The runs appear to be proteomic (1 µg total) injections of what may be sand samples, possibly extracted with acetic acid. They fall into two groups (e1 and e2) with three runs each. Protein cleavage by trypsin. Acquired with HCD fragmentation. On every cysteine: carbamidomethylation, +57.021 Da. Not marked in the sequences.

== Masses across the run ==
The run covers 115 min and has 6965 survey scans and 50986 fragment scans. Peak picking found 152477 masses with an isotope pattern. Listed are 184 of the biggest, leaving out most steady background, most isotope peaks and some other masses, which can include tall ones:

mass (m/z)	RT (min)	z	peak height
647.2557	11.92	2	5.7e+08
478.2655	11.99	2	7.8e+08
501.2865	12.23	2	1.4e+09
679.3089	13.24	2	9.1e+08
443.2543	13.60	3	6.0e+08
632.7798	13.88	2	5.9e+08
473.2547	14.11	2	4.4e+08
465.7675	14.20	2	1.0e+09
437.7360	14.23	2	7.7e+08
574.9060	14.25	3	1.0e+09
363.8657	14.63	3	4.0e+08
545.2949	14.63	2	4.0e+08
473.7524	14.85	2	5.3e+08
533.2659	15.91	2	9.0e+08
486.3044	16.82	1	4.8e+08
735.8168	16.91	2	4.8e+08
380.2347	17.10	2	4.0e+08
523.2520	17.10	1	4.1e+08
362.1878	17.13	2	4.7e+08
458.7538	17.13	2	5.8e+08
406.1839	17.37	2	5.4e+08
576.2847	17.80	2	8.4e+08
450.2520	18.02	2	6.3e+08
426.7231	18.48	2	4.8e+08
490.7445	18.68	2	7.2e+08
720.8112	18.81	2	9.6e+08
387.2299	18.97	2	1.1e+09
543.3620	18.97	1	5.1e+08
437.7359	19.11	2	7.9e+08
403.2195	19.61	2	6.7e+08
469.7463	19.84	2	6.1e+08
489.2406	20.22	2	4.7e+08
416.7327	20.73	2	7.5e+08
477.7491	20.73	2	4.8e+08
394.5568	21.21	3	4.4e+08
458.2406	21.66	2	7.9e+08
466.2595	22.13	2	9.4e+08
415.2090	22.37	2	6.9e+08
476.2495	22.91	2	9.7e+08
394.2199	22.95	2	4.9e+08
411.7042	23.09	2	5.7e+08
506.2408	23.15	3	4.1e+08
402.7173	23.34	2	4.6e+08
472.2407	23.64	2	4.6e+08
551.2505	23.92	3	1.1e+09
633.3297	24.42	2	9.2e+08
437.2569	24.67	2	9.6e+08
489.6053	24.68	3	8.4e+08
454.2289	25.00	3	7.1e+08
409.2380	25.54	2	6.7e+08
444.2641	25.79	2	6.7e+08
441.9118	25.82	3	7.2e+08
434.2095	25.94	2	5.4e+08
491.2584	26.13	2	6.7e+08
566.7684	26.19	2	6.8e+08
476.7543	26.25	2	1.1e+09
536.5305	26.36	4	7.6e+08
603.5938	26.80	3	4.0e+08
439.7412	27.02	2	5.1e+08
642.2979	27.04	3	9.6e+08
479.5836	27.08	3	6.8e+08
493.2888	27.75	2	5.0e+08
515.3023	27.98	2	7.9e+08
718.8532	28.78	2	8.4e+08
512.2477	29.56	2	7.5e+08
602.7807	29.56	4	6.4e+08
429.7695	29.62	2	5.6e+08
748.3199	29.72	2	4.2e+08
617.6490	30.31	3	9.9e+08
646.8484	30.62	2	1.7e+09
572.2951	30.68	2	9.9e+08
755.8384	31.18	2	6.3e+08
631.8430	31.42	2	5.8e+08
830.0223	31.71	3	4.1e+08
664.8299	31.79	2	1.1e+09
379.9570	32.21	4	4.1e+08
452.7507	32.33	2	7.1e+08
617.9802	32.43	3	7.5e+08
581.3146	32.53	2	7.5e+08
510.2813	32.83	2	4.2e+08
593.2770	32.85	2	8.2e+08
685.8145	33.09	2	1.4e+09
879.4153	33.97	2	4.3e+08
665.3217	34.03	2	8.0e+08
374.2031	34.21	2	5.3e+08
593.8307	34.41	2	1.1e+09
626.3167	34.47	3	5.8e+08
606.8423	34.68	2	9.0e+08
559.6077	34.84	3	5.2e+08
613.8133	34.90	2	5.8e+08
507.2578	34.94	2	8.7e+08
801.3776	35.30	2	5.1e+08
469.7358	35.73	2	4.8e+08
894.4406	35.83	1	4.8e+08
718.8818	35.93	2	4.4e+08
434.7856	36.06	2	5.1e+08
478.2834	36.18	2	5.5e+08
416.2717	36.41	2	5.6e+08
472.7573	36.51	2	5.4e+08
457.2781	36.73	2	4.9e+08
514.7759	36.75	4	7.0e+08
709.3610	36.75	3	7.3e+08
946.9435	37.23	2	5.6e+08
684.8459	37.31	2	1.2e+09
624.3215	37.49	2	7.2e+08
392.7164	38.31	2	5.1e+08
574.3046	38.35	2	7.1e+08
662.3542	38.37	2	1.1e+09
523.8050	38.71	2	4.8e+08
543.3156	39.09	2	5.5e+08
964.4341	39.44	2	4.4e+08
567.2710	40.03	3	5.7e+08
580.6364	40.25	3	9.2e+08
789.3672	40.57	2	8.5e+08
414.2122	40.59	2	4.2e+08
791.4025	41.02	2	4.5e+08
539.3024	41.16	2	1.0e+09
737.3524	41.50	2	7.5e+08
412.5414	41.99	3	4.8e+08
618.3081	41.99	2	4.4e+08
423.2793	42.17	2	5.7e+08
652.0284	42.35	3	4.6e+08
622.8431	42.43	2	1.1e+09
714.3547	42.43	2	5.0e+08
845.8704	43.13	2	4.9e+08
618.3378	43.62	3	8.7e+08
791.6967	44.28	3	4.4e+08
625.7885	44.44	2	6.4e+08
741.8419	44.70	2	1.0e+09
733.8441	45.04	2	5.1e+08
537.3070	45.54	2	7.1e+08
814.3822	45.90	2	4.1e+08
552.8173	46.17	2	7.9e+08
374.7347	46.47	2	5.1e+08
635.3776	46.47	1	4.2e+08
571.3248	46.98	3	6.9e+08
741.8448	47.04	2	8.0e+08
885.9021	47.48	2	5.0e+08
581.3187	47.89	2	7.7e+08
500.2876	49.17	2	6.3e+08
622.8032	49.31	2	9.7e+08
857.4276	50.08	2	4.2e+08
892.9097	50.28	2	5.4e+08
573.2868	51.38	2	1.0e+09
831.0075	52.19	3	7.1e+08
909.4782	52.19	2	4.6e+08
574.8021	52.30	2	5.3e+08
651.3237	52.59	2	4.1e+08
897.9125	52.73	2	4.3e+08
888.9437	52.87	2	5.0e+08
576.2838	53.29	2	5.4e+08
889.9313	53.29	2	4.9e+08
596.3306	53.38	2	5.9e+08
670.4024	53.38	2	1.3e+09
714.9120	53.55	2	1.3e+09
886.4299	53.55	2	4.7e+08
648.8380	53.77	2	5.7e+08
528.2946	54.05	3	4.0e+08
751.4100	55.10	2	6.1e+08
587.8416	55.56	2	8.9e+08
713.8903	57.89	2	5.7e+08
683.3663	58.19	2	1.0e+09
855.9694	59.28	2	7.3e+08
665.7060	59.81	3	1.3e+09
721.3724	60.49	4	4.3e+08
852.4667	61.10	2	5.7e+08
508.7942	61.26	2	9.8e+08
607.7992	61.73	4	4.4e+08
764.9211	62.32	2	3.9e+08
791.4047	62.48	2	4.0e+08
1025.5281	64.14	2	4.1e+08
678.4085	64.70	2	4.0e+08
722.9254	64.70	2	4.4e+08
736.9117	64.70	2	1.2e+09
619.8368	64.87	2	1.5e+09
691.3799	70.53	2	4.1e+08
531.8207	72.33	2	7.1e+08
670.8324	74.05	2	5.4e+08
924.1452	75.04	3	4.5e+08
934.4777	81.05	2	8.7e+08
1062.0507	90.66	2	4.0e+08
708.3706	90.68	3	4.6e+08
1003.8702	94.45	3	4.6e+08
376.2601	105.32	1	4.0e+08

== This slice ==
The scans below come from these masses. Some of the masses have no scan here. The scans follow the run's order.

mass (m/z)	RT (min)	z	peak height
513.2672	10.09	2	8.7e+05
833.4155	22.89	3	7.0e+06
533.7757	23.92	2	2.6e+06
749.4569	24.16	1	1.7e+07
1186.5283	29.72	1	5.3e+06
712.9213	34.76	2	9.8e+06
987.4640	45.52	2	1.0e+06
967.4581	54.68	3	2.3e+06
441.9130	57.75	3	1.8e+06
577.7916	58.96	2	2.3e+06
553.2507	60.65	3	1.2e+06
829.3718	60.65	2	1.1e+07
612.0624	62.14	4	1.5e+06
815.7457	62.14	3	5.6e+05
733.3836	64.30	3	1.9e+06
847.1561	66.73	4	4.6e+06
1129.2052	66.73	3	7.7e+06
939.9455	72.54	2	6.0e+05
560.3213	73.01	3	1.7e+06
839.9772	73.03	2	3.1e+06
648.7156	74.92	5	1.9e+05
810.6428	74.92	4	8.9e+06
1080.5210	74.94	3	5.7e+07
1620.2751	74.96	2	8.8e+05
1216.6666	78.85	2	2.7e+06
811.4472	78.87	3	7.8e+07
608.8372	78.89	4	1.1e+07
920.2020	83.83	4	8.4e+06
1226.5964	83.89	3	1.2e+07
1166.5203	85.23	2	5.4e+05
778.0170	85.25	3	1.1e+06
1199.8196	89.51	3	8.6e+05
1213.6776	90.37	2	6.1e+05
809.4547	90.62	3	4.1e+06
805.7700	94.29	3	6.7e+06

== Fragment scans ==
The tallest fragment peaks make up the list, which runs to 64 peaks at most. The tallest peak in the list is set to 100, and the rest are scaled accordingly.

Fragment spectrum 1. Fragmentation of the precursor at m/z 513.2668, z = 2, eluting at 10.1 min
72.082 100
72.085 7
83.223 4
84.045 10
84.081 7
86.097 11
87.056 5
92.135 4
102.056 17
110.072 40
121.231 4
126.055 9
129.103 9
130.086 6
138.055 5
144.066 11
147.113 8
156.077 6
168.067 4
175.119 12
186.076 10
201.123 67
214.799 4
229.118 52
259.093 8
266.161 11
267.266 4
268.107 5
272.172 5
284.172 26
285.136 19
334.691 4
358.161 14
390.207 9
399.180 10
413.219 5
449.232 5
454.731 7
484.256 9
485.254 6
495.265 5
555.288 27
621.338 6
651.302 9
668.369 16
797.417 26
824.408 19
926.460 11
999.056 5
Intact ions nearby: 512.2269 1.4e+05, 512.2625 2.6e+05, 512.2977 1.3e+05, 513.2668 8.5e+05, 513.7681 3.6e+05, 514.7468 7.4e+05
Likeliest peptide: VEELAAEHK (high, 99%)
Annotation: 72.082 [V immonium], 84.045 [E-H2O immonium], 84.081 [K-NH3 immonium], 86.097 [L/I immonium], 102.056 [E immonium], 110.072 [H immonium], 129.103 [y1-H2O], 130.086 [y1-NH3], 147.113 [y1], 201.123 [a2], 229.118 [b2], 259.093 [int EE], 266.161 [y2-H2O], 284.172 [y2], 334.691 [y6(2+)], 358.161 [b3], 390.207 [y7-H2O(2+)], 413.219 [y3], 454.731 [y8-H2O(2+)], 484.256 [y4], 555.288 [y5], 668.369 [y6], 797.417 [y7], 926.460 [y8]

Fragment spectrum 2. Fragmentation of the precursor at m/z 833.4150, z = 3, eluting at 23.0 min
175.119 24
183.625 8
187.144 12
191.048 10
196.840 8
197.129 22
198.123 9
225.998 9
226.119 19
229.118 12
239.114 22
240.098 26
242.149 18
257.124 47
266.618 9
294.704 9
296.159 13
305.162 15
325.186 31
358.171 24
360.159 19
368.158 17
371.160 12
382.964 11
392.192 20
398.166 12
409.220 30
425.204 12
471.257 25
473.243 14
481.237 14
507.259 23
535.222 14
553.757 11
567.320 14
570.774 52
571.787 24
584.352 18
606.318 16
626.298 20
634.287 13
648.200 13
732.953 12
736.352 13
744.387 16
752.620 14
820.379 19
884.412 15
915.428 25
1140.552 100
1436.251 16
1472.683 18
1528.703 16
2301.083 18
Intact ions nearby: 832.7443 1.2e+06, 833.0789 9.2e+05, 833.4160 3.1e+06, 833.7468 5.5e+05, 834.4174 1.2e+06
Likeliest peptide: no confident match

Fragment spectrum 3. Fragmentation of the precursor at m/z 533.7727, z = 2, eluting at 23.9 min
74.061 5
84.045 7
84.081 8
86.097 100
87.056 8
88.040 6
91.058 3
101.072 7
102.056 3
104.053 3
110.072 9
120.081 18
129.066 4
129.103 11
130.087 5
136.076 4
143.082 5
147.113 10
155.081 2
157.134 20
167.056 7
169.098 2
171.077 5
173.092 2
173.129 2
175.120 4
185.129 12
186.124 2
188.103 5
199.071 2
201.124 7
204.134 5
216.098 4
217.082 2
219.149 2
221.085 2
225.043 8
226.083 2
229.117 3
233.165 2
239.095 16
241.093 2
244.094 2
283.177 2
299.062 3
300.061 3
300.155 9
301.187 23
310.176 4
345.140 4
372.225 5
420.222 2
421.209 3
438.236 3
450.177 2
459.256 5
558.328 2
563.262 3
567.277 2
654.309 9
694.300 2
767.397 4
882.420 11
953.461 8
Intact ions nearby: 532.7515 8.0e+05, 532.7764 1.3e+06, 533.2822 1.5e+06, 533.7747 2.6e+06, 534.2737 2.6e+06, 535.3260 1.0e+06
Likeliest peptide: IADISEQYK (fairly high, 90%)
Annotation: 84.045 [E-H2O immonium], 84.081 [K-NH3 immonium], 86.097 [L/I immonium], 88.040 [D immonium], 101.072 [Q immonium], 102.056 [E immonium], 129.103 [y1-H2O], 130.087 [y1-NH3], 136.076 [Y immonium], 147.113 [y1], 157.134 [a2], 173.129 [int IS-CO], 185.129 [b2], 199.071 [int SE-H2O], 201.124 [int IS], 217.082 [int SE], 229.117 [int DI], 300.155 [b3], 310.176 [y2], 345.140 [int SEQ], 420.222 [y3-H2O], 421.209 [y3-NH3], 438.236 [y3], 567.277 [y4], 654.309 [y5], 767.397 [y6], 882.420 [y7], 953.461 [y8]

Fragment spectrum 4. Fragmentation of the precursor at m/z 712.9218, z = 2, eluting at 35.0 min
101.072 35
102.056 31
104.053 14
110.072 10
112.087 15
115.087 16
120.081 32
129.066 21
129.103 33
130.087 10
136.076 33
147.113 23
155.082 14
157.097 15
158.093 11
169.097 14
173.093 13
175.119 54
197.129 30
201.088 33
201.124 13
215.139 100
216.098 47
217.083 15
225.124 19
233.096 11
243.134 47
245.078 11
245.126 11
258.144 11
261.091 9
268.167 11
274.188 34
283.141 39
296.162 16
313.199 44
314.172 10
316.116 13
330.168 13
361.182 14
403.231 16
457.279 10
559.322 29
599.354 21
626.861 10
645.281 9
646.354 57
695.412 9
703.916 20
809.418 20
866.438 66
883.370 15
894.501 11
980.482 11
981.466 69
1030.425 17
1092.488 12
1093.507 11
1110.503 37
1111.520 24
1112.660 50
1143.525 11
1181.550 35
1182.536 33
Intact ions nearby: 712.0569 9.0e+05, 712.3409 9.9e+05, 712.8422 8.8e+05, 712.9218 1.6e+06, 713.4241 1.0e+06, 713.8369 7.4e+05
Likeliest peptide: GVRPAINVGLSVSR (low, 60%); something unlisted (low, 40%)
Annotation: 112.087 [R-NH3 immonium], 129.103 [a2], 157.097 [b2], 158.093 [y1-NH3], 175.119 [y1], 245.126 [y2-NH3], 313.199 [b3], 703.916 [prec-H2O(2+)], 1112.660 [y11]

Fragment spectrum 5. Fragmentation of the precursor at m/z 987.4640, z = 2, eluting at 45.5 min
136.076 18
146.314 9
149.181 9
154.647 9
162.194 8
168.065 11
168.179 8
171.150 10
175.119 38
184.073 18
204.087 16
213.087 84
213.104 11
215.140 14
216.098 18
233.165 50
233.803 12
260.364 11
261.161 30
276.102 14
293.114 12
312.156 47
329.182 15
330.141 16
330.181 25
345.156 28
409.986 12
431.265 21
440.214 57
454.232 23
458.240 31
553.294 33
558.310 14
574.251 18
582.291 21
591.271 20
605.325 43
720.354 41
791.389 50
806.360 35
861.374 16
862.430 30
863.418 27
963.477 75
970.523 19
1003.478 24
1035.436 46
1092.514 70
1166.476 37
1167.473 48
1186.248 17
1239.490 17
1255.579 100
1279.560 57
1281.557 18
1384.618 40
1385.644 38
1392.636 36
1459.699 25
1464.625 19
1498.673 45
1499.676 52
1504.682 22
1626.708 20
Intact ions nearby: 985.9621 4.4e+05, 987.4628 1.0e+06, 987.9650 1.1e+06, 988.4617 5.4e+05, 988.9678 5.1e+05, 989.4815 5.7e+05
Likeliest peptide: IFSQNEYETAADSTLER (high, 99%)
Annotation: 136.076 [Y immonium], 175.119 [y1], 233.165 [a2], 261.161 [b2], 330.141 [int SQN], 330.181 [b3-H2O], 458.240 [b4-H2O], 605.325 [y5], 720.354 [y6], 791.389 [y7], 862.430 [y8], 963.477 [y9], 1092.514 [y10], 1255.579 [y11], 1384.618 [y12], 1498.673 [y13], 1499.676 [y13 M+1], 1626.708 [y14]

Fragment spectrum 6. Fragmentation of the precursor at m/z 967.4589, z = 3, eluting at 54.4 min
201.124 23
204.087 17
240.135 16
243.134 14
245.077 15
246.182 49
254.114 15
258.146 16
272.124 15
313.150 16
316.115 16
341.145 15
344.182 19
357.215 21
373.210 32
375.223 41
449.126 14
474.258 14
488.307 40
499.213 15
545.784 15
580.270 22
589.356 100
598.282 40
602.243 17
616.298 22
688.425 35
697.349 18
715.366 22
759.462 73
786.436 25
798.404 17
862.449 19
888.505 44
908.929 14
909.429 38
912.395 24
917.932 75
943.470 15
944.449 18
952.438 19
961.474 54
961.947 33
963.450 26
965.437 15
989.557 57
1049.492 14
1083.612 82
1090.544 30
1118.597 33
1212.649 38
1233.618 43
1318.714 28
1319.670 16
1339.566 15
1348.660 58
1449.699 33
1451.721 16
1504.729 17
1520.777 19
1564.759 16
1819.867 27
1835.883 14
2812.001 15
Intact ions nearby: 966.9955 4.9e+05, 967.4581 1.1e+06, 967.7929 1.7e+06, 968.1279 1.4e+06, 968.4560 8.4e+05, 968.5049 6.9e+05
Likeliest peptide: GDIGSSVVTYSPSSNTDDETEAVTLEVK (high, 99%)
Annotation: 201.124 [int VT], 243.134 [int LE], 245.077 [int DE], 246.182 [y2], 254.114 [int SPS-H2O], 258.146 [a3], 272.124 [int SPS], 344.182 [int TLE], 357.215 [y3-H2O], 373.210 [int SSVV], 375.223 [y3], 488.307 [y4], 499.213 [b6-H2O], 589.356 [y5], 598.282 [b7-H2O], 602.243 [int PSSNTD], 616.298 [b7], 688.425 [y6], 697.349 [b8-H2O], 715.366 [b8], 759.462 [y7], 798.404 [b9-H2O], 888.505 [y8], 908.929 [y17-H2O(2+)], 917.932 [y17(2+)], 952.438 [y18-H2O(2+)], 989.557 [y9], 1118.597 [y10], 1233.618 [y11], 1348.660 [y12], 1449.699 [y13]

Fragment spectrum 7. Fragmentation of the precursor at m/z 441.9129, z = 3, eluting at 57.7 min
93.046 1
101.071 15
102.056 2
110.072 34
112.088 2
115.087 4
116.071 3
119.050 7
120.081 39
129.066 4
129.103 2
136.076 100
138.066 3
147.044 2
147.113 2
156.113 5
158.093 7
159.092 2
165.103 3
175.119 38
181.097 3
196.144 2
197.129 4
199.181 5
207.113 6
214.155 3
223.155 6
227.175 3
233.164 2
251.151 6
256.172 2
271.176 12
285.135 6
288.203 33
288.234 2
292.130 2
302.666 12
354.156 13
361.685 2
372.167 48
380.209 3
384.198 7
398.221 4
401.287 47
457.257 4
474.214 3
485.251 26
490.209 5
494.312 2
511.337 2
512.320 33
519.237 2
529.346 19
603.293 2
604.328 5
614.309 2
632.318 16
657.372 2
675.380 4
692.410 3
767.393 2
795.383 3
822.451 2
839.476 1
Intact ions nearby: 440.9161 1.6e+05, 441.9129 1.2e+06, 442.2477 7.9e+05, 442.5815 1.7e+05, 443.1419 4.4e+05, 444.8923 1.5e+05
Likeliest peptide: SFHIFYQILR (high, 99%)
Annotation: 101.071 [Q immonium], 110.072 [H immonium], 112.088 [R-NH3 immonium], 120.081 [F immonium], 136.076 [Y immonium], 158.093 [y1-NH3], 175.119 [y1], 199.181 [int IL-CO], 207.113 [a2], 223.155 [int HI-CO], 227.175 [int IL], 251.151 [int HI], 271.176 [y2-NH3], 285.135 [int FH], 288.203 [y2], 292.130 [int YQ], 354.156 [b3-H2O], 372.167 [b3], 398.221 [int FHI], 401.287 [y3], 457.257 [a4], 485.251 [b4], 511.337 [y4-H2O], 512.320 [y4-NH3], 529.346 [y4], 604.328 [a5], 614.309 [b5-H2O], 632.318 [b5], 675.380 [y5-NH3], 692.410 [y5], 767.393 [a6], 795.383 [b6], 822.451 [y6-NH3], 839.476 [y6]

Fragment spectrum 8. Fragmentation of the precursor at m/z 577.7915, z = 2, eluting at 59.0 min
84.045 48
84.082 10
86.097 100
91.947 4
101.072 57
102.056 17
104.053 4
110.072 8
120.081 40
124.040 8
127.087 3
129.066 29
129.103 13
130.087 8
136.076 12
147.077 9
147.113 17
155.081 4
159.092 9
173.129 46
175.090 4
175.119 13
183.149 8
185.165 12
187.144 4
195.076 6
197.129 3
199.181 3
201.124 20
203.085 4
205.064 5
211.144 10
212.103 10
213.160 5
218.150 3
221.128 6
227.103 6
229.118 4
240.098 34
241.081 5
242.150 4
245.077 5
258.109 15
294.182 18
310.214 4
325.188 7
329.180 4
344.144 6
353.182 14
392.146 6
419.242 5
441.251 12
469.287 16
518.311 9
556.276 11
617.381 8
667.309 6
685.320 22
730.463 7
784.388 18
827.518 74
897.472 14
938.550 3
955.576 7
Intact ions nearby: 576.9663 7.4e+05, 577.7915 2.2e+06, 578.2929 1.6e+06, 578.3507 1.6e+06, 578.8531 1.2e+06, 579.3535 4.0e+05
Likeliest peptide: EQLVEDFFK (high, 99%)
Annotation: 84.045 [E-H2O immonium], 84.082 [K-NH3 immonium], 86.097 [L/I immonium], 101.072 [Q immonium], 102.056 [a1], 120.081 [F immonium], 129.103 [y1-H2O], 130.087 [y1-NH3], 147.113 [y1], 240.098 [b2-H2O], 241.081 [b2-NH3], 258.109 [b2], 294.182 [y2], 344.144 [int VED], 353.182 [b3-H2O], 392.146 [int EDF], 441.251 [y3], 556.276 [y4], 667.309 [y5-H2O], 685.320 [y5], 784.388 [y6], 897.472 [y7]

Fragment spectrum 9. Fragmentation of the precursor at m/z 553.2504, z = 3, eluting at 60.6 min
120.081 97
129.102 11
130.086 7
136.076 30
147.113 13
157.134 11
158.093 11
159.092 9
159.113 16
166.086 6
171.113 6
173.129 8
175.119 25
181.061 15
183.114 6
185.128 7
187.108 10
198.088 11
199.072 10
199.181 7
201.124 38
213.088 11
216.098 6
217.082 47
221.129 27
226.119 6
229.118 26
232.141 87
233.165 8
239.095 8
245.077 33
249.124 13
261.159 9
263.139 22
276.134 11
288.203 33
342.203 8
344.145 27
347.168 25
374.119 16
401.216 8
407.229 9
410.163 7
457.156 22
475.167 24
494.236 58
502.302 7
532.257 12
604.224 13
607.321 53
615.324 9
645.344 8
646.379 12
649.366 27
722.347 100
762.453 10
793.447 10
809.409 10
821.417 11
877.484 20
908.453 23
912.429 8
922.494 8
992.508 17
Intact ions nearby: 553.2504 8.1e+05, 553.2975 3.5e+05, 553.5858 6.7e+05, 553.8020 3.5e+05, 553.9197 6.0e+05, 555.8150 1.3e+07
Likeliest peptide: DEETFQSVDLFDGR (high, 99%)
Annotation: 120.081 [F immonium], 158.093 [y1-NH3], 159.113 [int SV-CO], 175.119 [y1], 187.108 [int SV], 198.088 [int QS-H2O], 201.124 [int DL-CO], 216.098 [int QS], 217.082 [a2], 221.129 [int TF-CO], 229.118 [int DL], 232.141 [y2], 233.165 [int LF-CO], 245.077 [b2], 249.124 [int TF], 261.159 [int LF], 276.134 [int FQ], 347.168 [y3], 374.119 [b3], 457.156 [b4-H2O], 475.167 [b4], 494.236 [y4], 604.224 [b5-H2O], 607.321 [y5], 722.347 [y6], 821.417 [y7], 908.453 [y8]

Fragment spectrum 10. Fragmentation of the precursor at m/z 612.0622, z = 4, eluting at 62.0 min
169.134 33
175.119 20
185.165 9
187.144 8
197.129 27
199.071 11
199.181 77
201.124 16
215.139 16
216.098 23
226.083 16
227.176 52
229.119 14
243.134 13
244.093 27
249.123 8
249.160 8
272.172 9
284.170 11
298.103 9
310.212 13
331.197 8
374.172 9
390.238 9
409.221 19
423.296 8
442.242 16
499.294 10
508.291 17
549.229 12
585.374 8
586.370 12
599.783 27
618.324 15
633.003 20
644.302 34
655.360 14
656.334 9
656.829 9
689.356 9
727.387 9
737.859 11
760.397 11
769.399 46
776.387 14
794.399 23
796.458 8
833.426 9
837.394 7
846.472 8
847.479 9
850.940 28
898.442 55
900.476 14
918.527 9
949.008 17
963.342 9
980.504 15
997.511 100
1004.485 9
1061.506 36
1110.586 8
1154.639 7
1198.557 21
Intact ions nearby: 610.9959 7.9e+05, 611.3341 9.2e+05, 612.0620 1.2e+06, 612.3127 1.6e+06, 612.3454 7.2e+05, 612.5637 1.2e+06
Likeliest peptide: NETGFPVILYIHGGGFVSDSAHK (high, 99%)
Annotation: 216.098 [a2], 226.083 [b2-H2O], 244.093 [b2], 284.170 [y2], 310.212 [int PVI], 390.238 [int ILY], 423.296 [int PVIL], 442.242 [y4], 549.229 [b5], 599.783 [y12(2+)], 633.003 [y18(3+)], 644.302 [y6], 656.334 [y13(2+)], 737.859 [y14(2+)], 769.399 [b15-H2O(2+)], 794.399 [y15(2+)], 850.940 [y16(2+)], 900.476 [y17(2+)], 949.008 [y18(2+)], 1004.485 [y10], 1061.506 [y11], 1198.557 [y12]

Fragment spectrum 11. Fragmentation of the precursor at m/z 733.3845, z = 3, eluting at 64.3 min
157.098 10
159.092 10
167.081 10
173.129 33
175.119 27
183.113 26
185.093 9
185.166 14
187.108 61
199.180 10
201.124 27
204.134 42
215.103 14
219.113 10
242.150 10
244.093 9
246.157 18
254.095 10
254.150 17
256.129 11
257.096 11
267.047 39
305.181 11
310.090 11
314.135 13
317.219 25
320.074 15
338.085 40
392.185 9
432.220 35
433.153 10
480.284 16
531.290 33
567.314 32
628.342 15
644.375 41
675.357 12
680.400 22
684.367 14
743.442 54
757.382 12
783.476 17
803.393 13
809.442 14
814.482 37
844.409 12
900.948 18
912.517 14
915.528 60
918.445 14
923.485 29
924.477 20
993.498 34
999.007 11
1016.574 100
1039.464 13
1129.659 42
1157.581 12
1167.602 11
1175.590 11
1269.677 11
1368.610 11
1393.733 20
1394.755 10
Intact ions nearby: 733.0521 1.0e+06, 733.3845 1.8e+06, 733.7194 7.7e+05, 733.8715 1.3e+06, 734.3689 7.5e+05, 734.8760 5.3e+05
Likeliest peptide: LSAFFTHGGLGSVNELSYLGK at M+1 (fairly high, 90%)
Annotation: 173.129 [a2], 183.113 [b2-H2O], 187.108 [y2-NH3], 201.124 [b2], 204.134 [y2], 254.150 [b3-H2O], 317.219 [y3], 480.284 [y4], 567.314 [y5], 680.400 [y6], 757.382 [y15-NH3(2+)], 809.442 [y7], 918.445 [b9], 923.485 [y8], 999.007 [y19(2+)], 1157.581 [b12-H2O], 1175.590 [b12], 1393.733 [y14]

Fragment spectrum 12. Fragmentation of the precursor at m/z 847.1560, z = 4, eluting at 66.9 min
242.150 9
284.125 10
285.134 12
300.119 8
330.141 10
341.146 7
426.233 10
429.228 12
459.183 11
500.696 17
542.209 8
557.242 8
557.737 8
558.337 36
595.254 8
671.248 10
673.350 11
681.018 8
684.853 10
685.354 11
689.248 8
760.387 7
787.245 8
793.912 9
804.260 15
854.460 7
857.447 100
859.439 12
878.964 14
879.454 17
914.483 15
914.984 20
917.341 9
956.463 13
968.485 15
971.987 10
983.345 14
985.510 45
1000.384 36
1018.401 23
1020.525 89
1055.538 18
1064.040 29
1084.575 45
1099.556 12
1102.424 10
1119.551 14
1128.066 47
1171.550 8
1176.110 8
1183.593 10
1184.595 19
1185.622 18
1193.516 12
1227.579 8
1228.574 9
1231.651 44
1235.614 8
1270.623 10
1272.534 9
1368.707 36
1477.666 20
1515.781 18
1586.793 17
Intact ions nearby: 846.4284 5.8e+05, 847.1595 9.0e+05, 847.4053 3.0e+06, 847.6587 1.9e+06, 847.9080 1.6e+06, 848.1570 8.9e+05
Likeliest peptide: NSQEDDDLTIGASPDAGLAFHFVQPSDANVVR (high, 99%)
Annotation: 242.150 [int IGA], 284.125 [int PDA], 285.134 [int FH], 300.119 [int SPD], 330.141 [b3], 341.146 [int PDAG], 429.228 [y8(2+)], 459.183 [b4], 558.337 [y5], 673.350 [y6], 684.853 [y12(2+)], 685.354 [y12(2+) M+1], 689.248 [b6], 760.387 [y7], 787.245 [b7-NH3], 793.912 [y14(2+)], 804.260 [b7], 857.447 [y8], 878.964 [y16(2+)], 914.483 [y17(2+)], 914.984 [y17(2+) M+1], 917.341 [b8], 968.485 [y9-NH3], 971.987 [y18(2+)], 985.510 [y9], 1000.384 [b9-H2O], 1018.401 [b9], 1020.525 [y19(2+)], 1055.538 [y20-NH3(2+)], 1064.040 [y20(2+)], 1084.575 [y10], 1099.556 [y21(2+)], 1119.551 [y22-NH3(2+)], 1128.066 [y22(2+)], 1176.110 [y23-NH3(2+)], 1184.595 [y23(2+)], 1231.651 [y11], 1368.707 [y12], 1515.781 [y13], 1586.793 [y14]

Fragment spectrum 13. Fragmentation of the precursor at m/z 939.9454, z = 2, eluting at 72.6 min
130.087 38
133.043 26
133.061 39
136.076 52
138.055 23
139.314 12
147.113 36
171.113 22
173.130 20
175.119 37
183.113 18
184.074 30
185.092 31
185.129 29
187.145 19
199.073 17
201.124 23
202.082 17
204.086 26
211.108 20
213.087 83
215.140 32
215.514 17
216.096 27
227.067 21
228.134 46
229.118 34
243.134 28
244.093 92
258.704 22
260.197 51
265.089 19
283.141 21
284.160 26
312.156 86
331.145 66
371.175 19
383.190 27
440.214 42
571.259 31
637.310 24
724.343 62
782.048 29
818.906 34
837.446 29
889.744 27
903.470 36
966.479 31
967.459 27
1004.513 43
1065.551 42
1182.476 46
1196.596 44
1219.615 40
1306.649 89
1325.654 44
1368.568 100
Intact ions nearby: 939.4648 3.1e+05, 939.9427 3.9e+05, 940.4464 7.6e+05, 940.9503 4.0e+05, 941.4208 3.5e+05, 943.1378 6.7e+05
Likeliest peptide: DQPDVQMVELSFDDLK (high, 99%)
Annotation: 130.087 [y1-NH3], 147.113 [y1], 216.096 [a2], 227.067 [b2-NH3], 244.093 [b2], 260.197 [y2], 312.156 [int PDV], 440.214 [int QPDV], 571.259 [int PDVQM], 637.310 [y5], 724.343 [y6], 837.446 [y7], 966.479 [y8], 1065.551 [y9], 1196.596 [y10], 1306.649 [y11-H2O]

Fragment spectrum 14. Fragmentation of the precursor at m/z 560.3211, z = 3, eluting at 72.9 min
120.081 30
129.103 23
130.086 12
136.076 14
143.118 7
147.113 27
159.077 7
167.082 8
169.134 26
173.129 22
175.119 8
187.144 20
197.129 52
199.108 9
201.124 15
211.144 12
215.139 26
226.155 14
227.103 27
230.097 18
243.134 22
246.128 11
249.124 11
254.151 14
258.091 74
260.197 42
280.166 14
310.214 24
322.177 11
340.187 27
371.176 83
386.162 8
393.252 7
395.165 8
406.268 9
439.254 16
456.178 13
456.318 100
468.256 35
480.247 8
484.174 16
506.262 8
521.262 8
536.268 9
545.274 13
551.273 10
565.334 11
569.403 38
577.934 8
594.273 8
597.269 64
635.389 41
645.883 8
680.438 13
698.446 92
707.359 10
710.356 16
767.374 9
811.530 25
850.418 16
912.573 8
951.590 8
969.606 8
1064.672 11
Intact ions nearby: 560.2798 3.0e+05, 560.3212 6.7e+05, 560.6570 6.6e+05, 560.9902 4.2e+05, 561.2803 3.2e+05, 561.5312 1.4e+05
Likeliest peptide: PCIPELGTIELPVIK (high, 99%)
Annotation: 129.103 [y1-H2O], 130.086 [y1-NH3], 147.113 [y1], 159.077 [int GT], 169.134 [int PV-CO], 187.144 [int TI-CO], 197.129 [int PV], 199.108 [int PE-CO], 211.144 [int IP], 215.139 [int TI], 227.103 [int PE], 230.097 [a2], 243.134 [int EL], 258.091 [b2], 260.197 [y2], 310.214 [int LPV], 322.177 [int IPE-H2O], 340.187 [int IPE], 371.176 [b3], 406.268 [y7(2+)], 439.254 [int ELPV], 456.318 [y4], 569.403 [y5], 597.269 [b5], 645.883 [y12-H2O(2+)], 680.438 [y6-H2O], 698.446 [y6], 710.356 [b6], 767.374 [b7], 811.530 [y7], 850.418 [b8-H2O], 912.573 [y8], 951.590 [y9-H2O], 969.606 [y9], 1064.672 [y10-H2O]

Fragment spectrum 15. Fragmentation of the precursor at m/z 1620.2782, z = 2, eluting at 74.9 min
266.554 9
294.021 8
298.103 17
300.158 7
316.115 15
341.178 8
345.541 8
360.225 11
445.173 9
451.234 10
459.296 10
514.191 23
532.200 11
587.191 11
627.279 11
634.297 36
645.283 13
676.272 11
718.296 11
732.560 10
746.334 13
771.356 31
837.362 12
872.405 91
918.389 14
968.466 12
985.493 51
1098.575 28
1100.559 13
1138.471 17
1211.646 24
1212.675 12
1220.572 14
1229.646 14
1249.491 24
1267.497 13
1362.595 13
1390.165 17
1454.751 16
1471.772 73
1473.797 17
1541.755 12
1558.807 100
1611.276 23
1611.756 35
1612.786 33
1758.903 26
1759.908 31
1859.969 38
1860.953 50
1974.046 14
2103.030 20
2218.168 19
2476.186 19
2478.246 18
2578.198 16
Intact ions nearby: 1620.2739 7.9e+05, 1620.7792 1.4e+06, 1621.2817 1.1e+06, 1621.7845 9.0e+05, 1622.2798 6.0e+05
Likeliest peptide: EGEFSLTGSDDEITSISPYLIITHNCNVK (high, 99%)
Annotation: 298.103 [b3-H2O], 316.115 [b3], 360.225 [y3], 445.173 [b4-H2O], 532.200 [b5-H2O], 634.297 [y5], 645.283 [b6-H2O], 746.334 [b7-H2O], 771.356 [y6], 872.405 [y7], 968.466 [y8-NH3], 985.493 [y8], 1098.575 [y9], 1100.559 [y19-NH3(2+)], 1211.646 [y10], 1249.491 [b12-H2O], 1267.497 [b12], 1454.751 [y12-NH3], 1471.772 [y12], 1558.807 [y13], 1611.276 [prec-H2O(2+)], 1611.756 [prec-NH3(2+)], 1758.903 [y15], 1759.908 [y15 M+1], 1859.969 [y16], 2476.186 [y22]

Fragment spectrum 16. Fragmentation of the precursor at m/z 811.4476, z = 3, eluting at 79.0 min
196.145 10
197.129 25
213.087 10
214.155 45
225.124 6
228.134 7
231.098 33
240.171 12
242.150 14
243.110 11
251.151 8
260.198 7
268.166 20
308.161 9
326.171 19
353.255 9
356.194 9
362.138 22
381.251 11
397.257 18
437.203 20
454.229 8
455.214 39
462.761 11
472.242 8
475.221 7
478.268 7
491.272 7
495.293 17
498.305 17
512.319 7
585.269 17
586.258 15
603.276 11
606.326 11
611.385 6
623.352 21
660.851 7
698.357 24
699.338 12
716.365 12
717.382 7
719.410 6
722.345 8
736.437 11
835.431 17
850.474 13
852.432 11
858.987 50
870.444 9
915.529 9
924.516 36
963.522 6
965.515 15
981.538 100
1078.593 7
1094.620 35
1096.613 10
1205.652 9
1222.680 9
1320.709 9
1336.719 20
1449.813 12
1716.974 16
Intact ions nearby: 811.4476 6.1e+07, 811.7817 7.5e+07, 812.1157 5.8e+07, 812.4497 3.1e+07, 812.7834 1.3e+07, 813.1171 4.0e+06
Likeliest peptide: QITEMLPGILNQLGPESLTHLK (high, 99%)
Annotation: 213.087 [int TE-H2O], 214.155 [a2], 225.124 [b2-NH3], 228.134 [int LN], 231.098 [int TE], 242.150 [b2], 243.110 [int NQ], 251.151 [int HL], 260.198 [y2], 268.166 [int LPG], 326.171 [b3-NH3], 356.194 [int LNQ], 362.138 [int TEM], 381.251 [int LPGI], 397.257 [y3], 454.229 [b4-H2O], 455.214 [b4-NH3], 462.761 [y8(2+)], 472.242 [b4], 475.221 [int ITEM], 491.272 [y9(2+)], 495.293 [int PGILN], 498.305 [y4], 585.269 [b5-H2O], 586.258 [b5-NH3], 603.276 [b5], 611.385 [y5], 623.352 [int PGILNQ], 698.357 [b6-H2O], 699.338 [b6-NH3], 716.365 [b6], 850.474 [y16-NH3(2+)], 852.432 [b8-H2O], 858.987 [y16(2+)], 870.444 [b8], 915.529 [y17(2+)], 924.516 [y8], 963.522 [y9-H2O], 965.515 [b9-H2O], 981.538 [y9], 1078.593 [b10-H2O], 1094.620 [y10], 1096.613 [b10], 1205.652 [y11-NH3], 1222.680 [y11], 1320.709 [b12-H2O], 1336.719 [y12], 1449.813 [y13], 1716.974 [y16]

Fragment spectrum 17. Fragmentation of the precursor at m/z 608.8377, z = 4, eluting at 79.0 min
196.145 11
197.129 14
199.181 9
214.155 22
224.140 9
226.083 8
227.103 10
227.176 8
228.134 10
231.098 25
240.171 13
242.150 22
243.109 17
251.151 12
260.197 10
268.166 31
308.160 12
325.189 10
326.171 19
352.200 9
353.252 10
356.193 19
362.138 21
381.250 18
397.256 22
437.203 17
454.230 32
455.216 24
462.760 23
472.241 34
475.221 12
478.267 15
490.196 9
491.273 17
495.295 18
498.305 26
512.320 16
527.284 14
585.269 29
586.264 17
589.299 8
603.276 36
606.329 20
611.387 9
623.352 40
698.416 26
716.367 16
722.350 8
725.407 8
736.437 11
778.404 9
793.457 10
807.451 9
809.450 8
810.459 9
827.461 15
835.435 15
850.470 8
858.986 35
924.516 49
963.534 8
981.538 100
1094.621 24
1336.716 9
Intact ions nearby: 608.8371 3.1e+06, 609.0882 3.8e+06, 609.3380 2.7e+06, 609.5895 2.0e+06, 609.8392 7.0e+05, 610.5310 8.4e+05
Same neutral mass as scan 16, at another charge and at about the same time. Shared peaks include scan 16's y5, y8, y8(2+), y9, y9(2+), y10, y12 and y16(2+).
Likeliest peptide: QITEMLPGILNQLGPESLTHLK (high, 99%)
Annotation: 199.181 [int IL-CO], 214.155 [a2], 224.140 [b2-H2O], 227.103 [int PE], 227.176 [int IL], 228.134 [int LN], 231.098 [int TE], 242.150 [b2], 243.109 [int NQ], 251.151 [int HL], 260.197 [y2], 268.166 [int LPG], 325.189 [b3-H2O], 326.171 [b3-NH3], 352.200 [int LTH], 356.193 [int LNQ], 362.138 [int TEM], 381.250 [int LPGI], 397.256 [y3], 454.230 [b4-H2O], 455.216 [b4-NH3], 462.760 [y8(2+)], 472.241 [b4], 475.221 [int ITEM], 491.273 [y9(2+)], 495.295 [int PGILN], 498.305 [y4], 585.269 [b5-H2O], 603.276 [b5], 611.387 [y5], 623.352 [int PGILNQ], 698.416 [y6], 716.367 [b6], 725.407 [y13(2+)], 809.450 [y7-H2O], 810.459 [y15(2+)], 827.461 [y7], 850.470 [y16-NH3(2+)], 858.986 [y16(2+)], 924.516 [y8], 963.534 [y9-H2O], 981.538 [y9], 1094.621 [y10], 1336.716 [y12]

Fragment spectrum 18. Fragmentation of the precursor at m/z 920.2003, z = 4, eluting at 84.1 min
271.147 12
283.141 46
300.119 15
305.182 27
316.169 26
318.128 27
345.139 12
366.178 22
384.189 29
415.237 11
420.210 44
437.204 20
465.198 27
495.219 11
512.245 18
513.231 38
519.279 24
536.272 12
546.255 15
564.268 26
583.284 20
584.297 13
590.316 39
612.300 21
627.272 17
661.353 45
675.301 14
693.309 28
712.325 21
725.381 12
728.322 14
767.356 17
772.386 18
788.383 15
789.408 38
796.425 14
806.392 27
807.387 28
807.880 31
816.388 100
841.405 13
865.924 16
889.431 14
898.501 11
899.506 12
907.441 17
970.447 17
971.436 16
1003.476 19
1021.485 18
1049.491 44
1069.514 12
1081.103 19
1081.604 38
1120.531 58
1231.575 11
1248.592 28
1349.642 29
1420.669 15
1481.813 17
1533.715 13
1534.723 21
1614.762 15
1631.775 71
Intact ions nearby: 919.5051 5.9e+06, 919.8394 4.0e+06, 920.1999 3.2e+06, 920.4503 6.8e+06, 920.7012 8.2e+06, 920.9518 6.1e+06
Likeliest peptide: TTDFVELTNPATNEVIAMVPNATQAEMQAAVDSAK (high, 99%)
Annotation: 283.141 [int NPA], 300.119 [b3-H2O], 305.182 [y3], 316.169 [int IAM], 318.128 [b3], 345.139 [int TNE], 384.189 [int TNPA], 415.237 [int VIAM], 420.210 [y4], 437.204 [a4], 465.198 [b4], 512.245 [int PNATQ], 513.231 [int PATNE], 519.279 [y5], 536.272 [a5], 546.255 [b5-H2O], 564.268 [b5], 583.284 [int PNATQA], 590.316 [y6], 612.300 [int PATNEV], 661.353 [y7], 675.301 [b6-H2O], 693.309 [b6], 772.386 [y8-NH3], 788.383 [b7-H2O], 789.408 [y8], 806.392 [b7], 807.387 [y16-H2O(2+)], 807.880 [y16-NH3(2+)], 816.388 [y16(2+)], 865.924 [y17(2+)], 889.431 [b8-H2O], 907.441 [b8], 1003.476 [b9-H2O], 1021.485 [b9], 1049.491 [y10], 1120.531 [y11], 1231.575 [y12-NH3], 1248.592 [y12], 1349.642 [y13], 1420.669 [y14], 1533.715 [b14], 1534.723 [y15], 1614.762 [b15-H2O], 1631.775 [y16]

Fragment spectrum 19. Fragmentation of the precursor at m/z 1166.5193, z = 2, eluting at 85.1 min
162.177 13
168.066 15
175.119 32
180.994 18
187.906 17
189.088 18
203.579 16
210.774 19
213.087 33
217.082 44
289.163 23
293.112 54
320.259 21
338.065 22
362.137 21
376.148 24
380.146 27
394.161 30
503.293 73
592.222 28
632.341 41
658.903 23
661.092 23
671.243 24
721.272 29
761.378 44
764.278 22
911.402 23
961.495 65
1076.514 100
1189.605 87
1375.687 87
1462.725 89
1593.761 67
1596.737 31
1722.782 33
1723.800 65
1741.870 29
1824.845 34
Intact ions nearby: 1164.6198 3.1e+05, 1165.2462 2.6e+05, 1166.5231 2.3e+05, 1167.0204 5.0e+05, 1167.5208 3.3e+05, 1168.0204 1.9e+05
Likeliest peptide: SEYETEMSWLDTVEETINR (high, 99%)
Annotation: 175.119 [y1], 189.088 [a2], 217.082 [b2], 289.163 [y2], 293.112 [int EY], 362.137 [b3-H2O], 376.148 [int YET-H2O], 380.146 [b3], 394.161 [int YET], 503.293 [y4], 592.222 [b5-H2O], 632.341 [y5], 721.272 [b6-H2O], 761.378 [y6], 961.495 [y8], 1076.514 [y9], 1189.605 [y10], 1375.687 [y11], 1462.725 [y12], 1593.761 [y13]

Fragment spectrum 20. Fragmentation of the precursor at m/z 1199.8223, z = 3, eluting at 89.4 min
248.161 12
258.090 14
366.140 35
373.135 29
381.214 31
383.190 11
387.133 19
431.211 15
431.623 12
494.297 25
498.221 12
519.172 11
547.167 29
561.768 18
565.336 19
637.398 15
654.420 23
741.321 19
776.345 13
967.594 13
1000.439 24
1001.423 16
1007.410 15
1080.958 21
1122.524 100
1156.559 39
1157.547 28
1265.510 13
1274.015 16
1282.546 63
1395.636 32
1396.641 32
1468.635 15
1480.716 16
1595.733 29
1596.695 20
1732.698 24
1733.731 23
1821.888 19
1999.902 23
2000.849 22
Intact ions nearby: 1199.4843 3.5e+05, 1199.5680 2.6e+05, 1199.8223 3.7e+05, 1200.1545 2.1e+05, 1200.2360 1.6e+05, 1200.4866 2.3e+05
Likeliest peptide: DQEWSLMCPCECPGLDDCWGEEFEALYAK at M+2 (fairly high, 90%)
Annotation: 373.135 [b3], 381.214 [y3], 383.190 [int PGLD], 387.133 [int PCE], 494.297 [y4], 498.221 [int PGLDD], 547.167 [int CPCE], 565.336 [y5], 741.321 [b6-H2O], 1000.439 [y17(2+)], 1156.559 [y10], 1732.698 [y14], 1999.902 [y17]

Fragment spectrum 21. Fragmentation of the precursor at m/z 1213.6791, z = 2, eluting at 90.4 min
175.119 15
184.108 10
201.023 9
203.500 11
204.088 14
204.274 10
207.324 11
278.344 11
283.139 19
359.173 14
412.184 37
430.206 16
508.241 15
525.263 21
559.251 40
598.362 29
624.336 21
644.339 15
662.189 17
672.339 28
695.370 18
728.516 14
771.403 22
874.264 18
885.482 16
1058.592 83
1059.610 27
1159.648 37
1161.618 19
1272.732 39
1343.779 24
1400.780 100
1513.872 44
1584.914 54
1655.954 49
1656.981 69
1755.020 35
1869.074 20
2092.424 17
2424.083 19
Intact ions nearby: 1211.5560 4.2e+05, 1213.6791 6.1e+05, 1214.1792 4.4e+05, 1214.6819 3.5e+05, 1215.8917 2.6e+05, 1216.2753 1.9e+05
Likeliest peptide: FPNAELVAALGALTPVYTPLNVR (high, 99%)
Annotation: 175.119 [y1], 283.139 [int PNA], 359.173 [b3], 412.184 [int PNAE], 430.206 [b4], 525.263 [int PNAEL], 559.251 [b5], 598.362 [y5], 624.336 [int PNAELV], 644.339 [a6], 672.339 [b6], 771.403 [b7], 1058.592 [y9], 1159.648 [y10], 1272.732 [y11], 1343.779 [y12], 1400.780 [y13], 1513.872 [y14], 1584.914 [y15], 1655.954 [y16], 1755.020 [y17]

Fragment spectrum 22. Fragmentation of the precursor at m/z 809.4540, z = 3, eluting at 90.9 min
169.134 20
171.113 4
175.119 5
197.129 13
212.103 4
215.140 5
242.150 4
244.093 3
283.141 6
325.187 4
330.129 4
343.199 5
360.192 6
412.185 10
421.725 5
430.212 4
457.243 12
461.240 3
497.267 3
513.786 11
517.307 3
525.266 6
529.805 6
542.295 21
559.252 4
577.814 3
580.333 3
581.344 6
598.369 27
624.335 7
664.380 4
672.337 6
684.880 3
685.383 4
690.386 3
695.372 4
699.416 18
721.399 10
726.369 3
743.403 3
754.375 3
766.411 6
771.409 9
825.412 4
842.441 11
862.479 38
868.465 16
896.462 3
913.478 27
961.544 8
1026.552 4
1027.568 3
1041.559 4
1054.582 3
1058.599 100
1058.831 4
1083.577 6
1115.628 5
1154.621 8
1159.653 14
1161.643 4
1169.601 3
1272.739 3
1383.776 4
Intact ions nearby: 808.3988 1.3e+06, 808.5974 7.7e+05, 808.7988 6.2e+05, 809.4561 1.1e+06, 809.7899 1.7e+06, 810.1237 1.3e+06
Same neutral mass as scan 21, in a different charge state. Shared peaks include scan 21's b5, b6, b7, y1, y5, y9, y10 and y11.
Likeliest peptide: FPNAELVAALGALTPVYTPLNVR (high, 98%)
Annotation: 169.134 [int PV-CO], 171.113 [int VA], 175.119 [y1], 197.129 [int PV], 212.103 [int PN], 215.140 [int LT], 242.150 [int VAA], 283.141 [int PNA], 325.187 [int PLN], 343.199 [int GALT], 360.192 [int PVY], 412.185 [int PNAE], 430.212 [b4], 461.240 [int TPVY], 525.266 [int PNAEL], 529.805 [y9(2+)], 559.252 [b5], 580.333 [y10(2+)], 581.344 [y5-NH3], 598.369 [y5], 624.335 [int PNAELV], 672.337 [b6], 699.416 [y6], 754.375 [b7-NH3], 771.409 [b7], 825.412 [b8-NH3], 842.441 [b8], 862.479 [y7], 896.462 [b9-NH3], 913.478 [b9], 961.544 [y8], 1026.552 [b10], 1058.599 [y9], 1083.577 [b11], 1154.621 [b12], 1159.653 [y10], 1272.739 [y11], 1383.776 [y13-NH3]

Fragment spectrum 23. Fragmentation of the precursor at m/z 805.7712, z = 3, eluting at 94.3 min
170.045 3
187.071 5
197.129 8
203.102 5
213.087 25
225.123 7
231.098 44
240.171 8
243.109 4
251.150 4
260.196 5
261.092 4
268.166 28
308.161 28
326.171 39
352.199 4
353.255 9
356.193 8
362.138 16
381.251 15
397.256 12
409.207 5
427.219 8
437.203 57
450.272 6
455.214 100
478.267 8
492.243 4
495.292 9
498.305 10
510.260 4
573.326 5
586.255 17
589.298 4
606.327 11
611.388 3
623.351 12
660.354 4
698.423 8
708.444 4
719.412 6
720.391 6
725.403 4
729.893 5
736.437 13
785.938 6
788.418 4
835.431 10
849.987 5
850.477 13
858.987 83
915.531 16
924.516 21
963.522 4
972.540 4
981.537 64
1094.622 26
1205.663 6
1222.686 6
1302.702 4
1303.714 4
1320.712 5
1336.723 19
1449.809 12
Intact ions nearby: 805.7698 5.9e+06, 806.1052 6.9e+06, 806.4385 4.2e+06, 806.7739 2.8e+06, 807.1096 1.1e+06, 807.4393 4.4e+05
Compared with scan 16, the neutral mass is about 17.03 Da lighter. Recurring here: that scan's y8, y9, y10, y11, y12, y13, y16(2+) and y17(2+). Moved by the same mass: scan 16's b2 to 225.123, b4 to 455.214, b5 to 586.255.
Likeliest peptide: [Gln->pyro-Glu]-QITEMLPGILNQLGPESLTHLK (high, 99%)
Annotation: 197.129 [a2], 203.102 [int TE-CO], 213.087 [int TE-H2O], 225.123 [b2], 231.098 [int TE], 243.109 [int NQ], 251.150 [int HL], 260.196 [y2], 261.092 [int EM], 268.166 [int LPG], 308.161 [b3-H2O], 326.171 [b3], 352.199 [int LTH], 356.193 [int LNQ], 362.138 [int TEM], 381.251 [int LPGI], 397.256 [y3], 427.219 [a4], 437.203 [b4-H2O], 455.214 [b4], 495.292 [int PGILN], 498.305 [y4], 586.255 [b5], 611.388 [y5], 623.351 [int PGILNQ], 660.354 [y12-NH3(2+)], 698.423 [y6], 725.403 [y13(2+)], 849.987 [y16-H2O(2+)], 850.477 [y16-NH3(2+)], 858.987 [y16(2+)], 915.531 [y17(2+)], 924.516 [y8], 963.522 [y9-H2O], 972.540 [y18-NH3(2+)], 981.537 [y9], 1094.622 [y10], 1205.663 [y11-NH3], 1222.686 [y11], 1336.723 [y12], 1449.809 [y13]

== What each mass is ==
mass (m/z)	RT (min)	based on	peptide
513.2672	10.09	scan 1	VEELAAEHK
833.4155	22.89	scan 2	not assigned
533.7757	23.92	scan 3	IADISEQYK
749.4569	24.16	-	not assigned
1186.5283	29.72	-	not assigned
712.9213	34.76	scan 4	GVRPAINVGLSVSR (uncertain)
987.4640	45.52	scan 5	IFSQNEYETAADSTLER
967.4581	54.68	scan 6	GDIGSSVVTYSPSSNTDDETEAVTLEVK
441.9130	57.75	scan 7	SFHIFYQILR
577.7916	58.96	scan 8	EQLVEDFFK
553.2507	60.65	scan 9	DEETFQSVDLFDGR
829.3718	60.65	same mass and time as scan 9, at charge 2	DEETFQSVDLFDGR
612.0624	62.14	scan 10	NETGFPVILYIHGGGFVSDSAHK
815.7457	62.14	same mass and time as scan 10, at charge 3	NETGFPVILYIHGGGFVSDSAHK
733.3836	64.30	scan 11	LSAFFTHGGLGSVNELSYLGK at M+1
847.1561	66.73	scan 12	NSQEDDDLTIGASPDAGLAFHFVQPSDANVVR
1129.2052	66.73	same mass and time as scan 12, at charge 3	NSQEDDDLTIGASPDAGLAFHFVQPSDANVVR
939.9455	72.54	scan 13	DQPDVQMVELSFDDLK
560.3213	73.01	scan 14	PCIPELGTIELPVIK
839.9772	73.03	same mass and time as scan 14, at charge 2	PCIPELGTIELPVIK
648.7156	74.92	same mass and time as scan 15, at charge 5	EGEFSLTGSDDEITSISPYLIITHNCNVK
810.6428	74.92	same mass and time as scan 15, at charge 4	EGEFSLTGSDDEITSISPYLIITHNCNVK
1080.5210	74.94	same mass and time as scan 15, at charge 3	EGEFSLTGSDDEITSISPYLIITHNCNVK
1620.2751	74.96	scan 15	EGEFSLTGSDDEITSISPYLIITHNCNVK
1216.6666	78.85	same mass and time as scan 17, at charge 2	QITEMLPGILNQLGPESLTHLK
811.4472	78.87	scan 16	QITEMLPGILNQLGPESLTHLK
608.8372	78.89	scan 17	QITEMLPGILNQLGPESLTHLK
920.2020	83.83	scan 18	TTDFVELTNPATNEVIAMVPNATQAEMQAAVDSAK
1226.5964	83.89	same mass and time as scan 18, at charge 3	TTDFVELTNPATNEVIAMVPNATQAEMQAAVDSAK
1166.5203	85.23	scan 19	SEYETEMSWLDTVEETINR
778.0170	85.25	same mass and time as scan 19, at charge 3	SEYETEMSWLDTVEETINR
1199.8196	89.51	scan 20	DQEWSLMCPCECPGLDDCWGEEFEALYAK at M+2
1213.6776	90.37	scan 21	FPNAELVAALGALTPVYTPLNVR
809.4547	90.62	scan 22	FPNAELVAALGALTPVYTPLNVR
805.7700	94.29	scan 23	[Gln->pyro-Glu]-QITEMLPGILNQLGPESLTHLK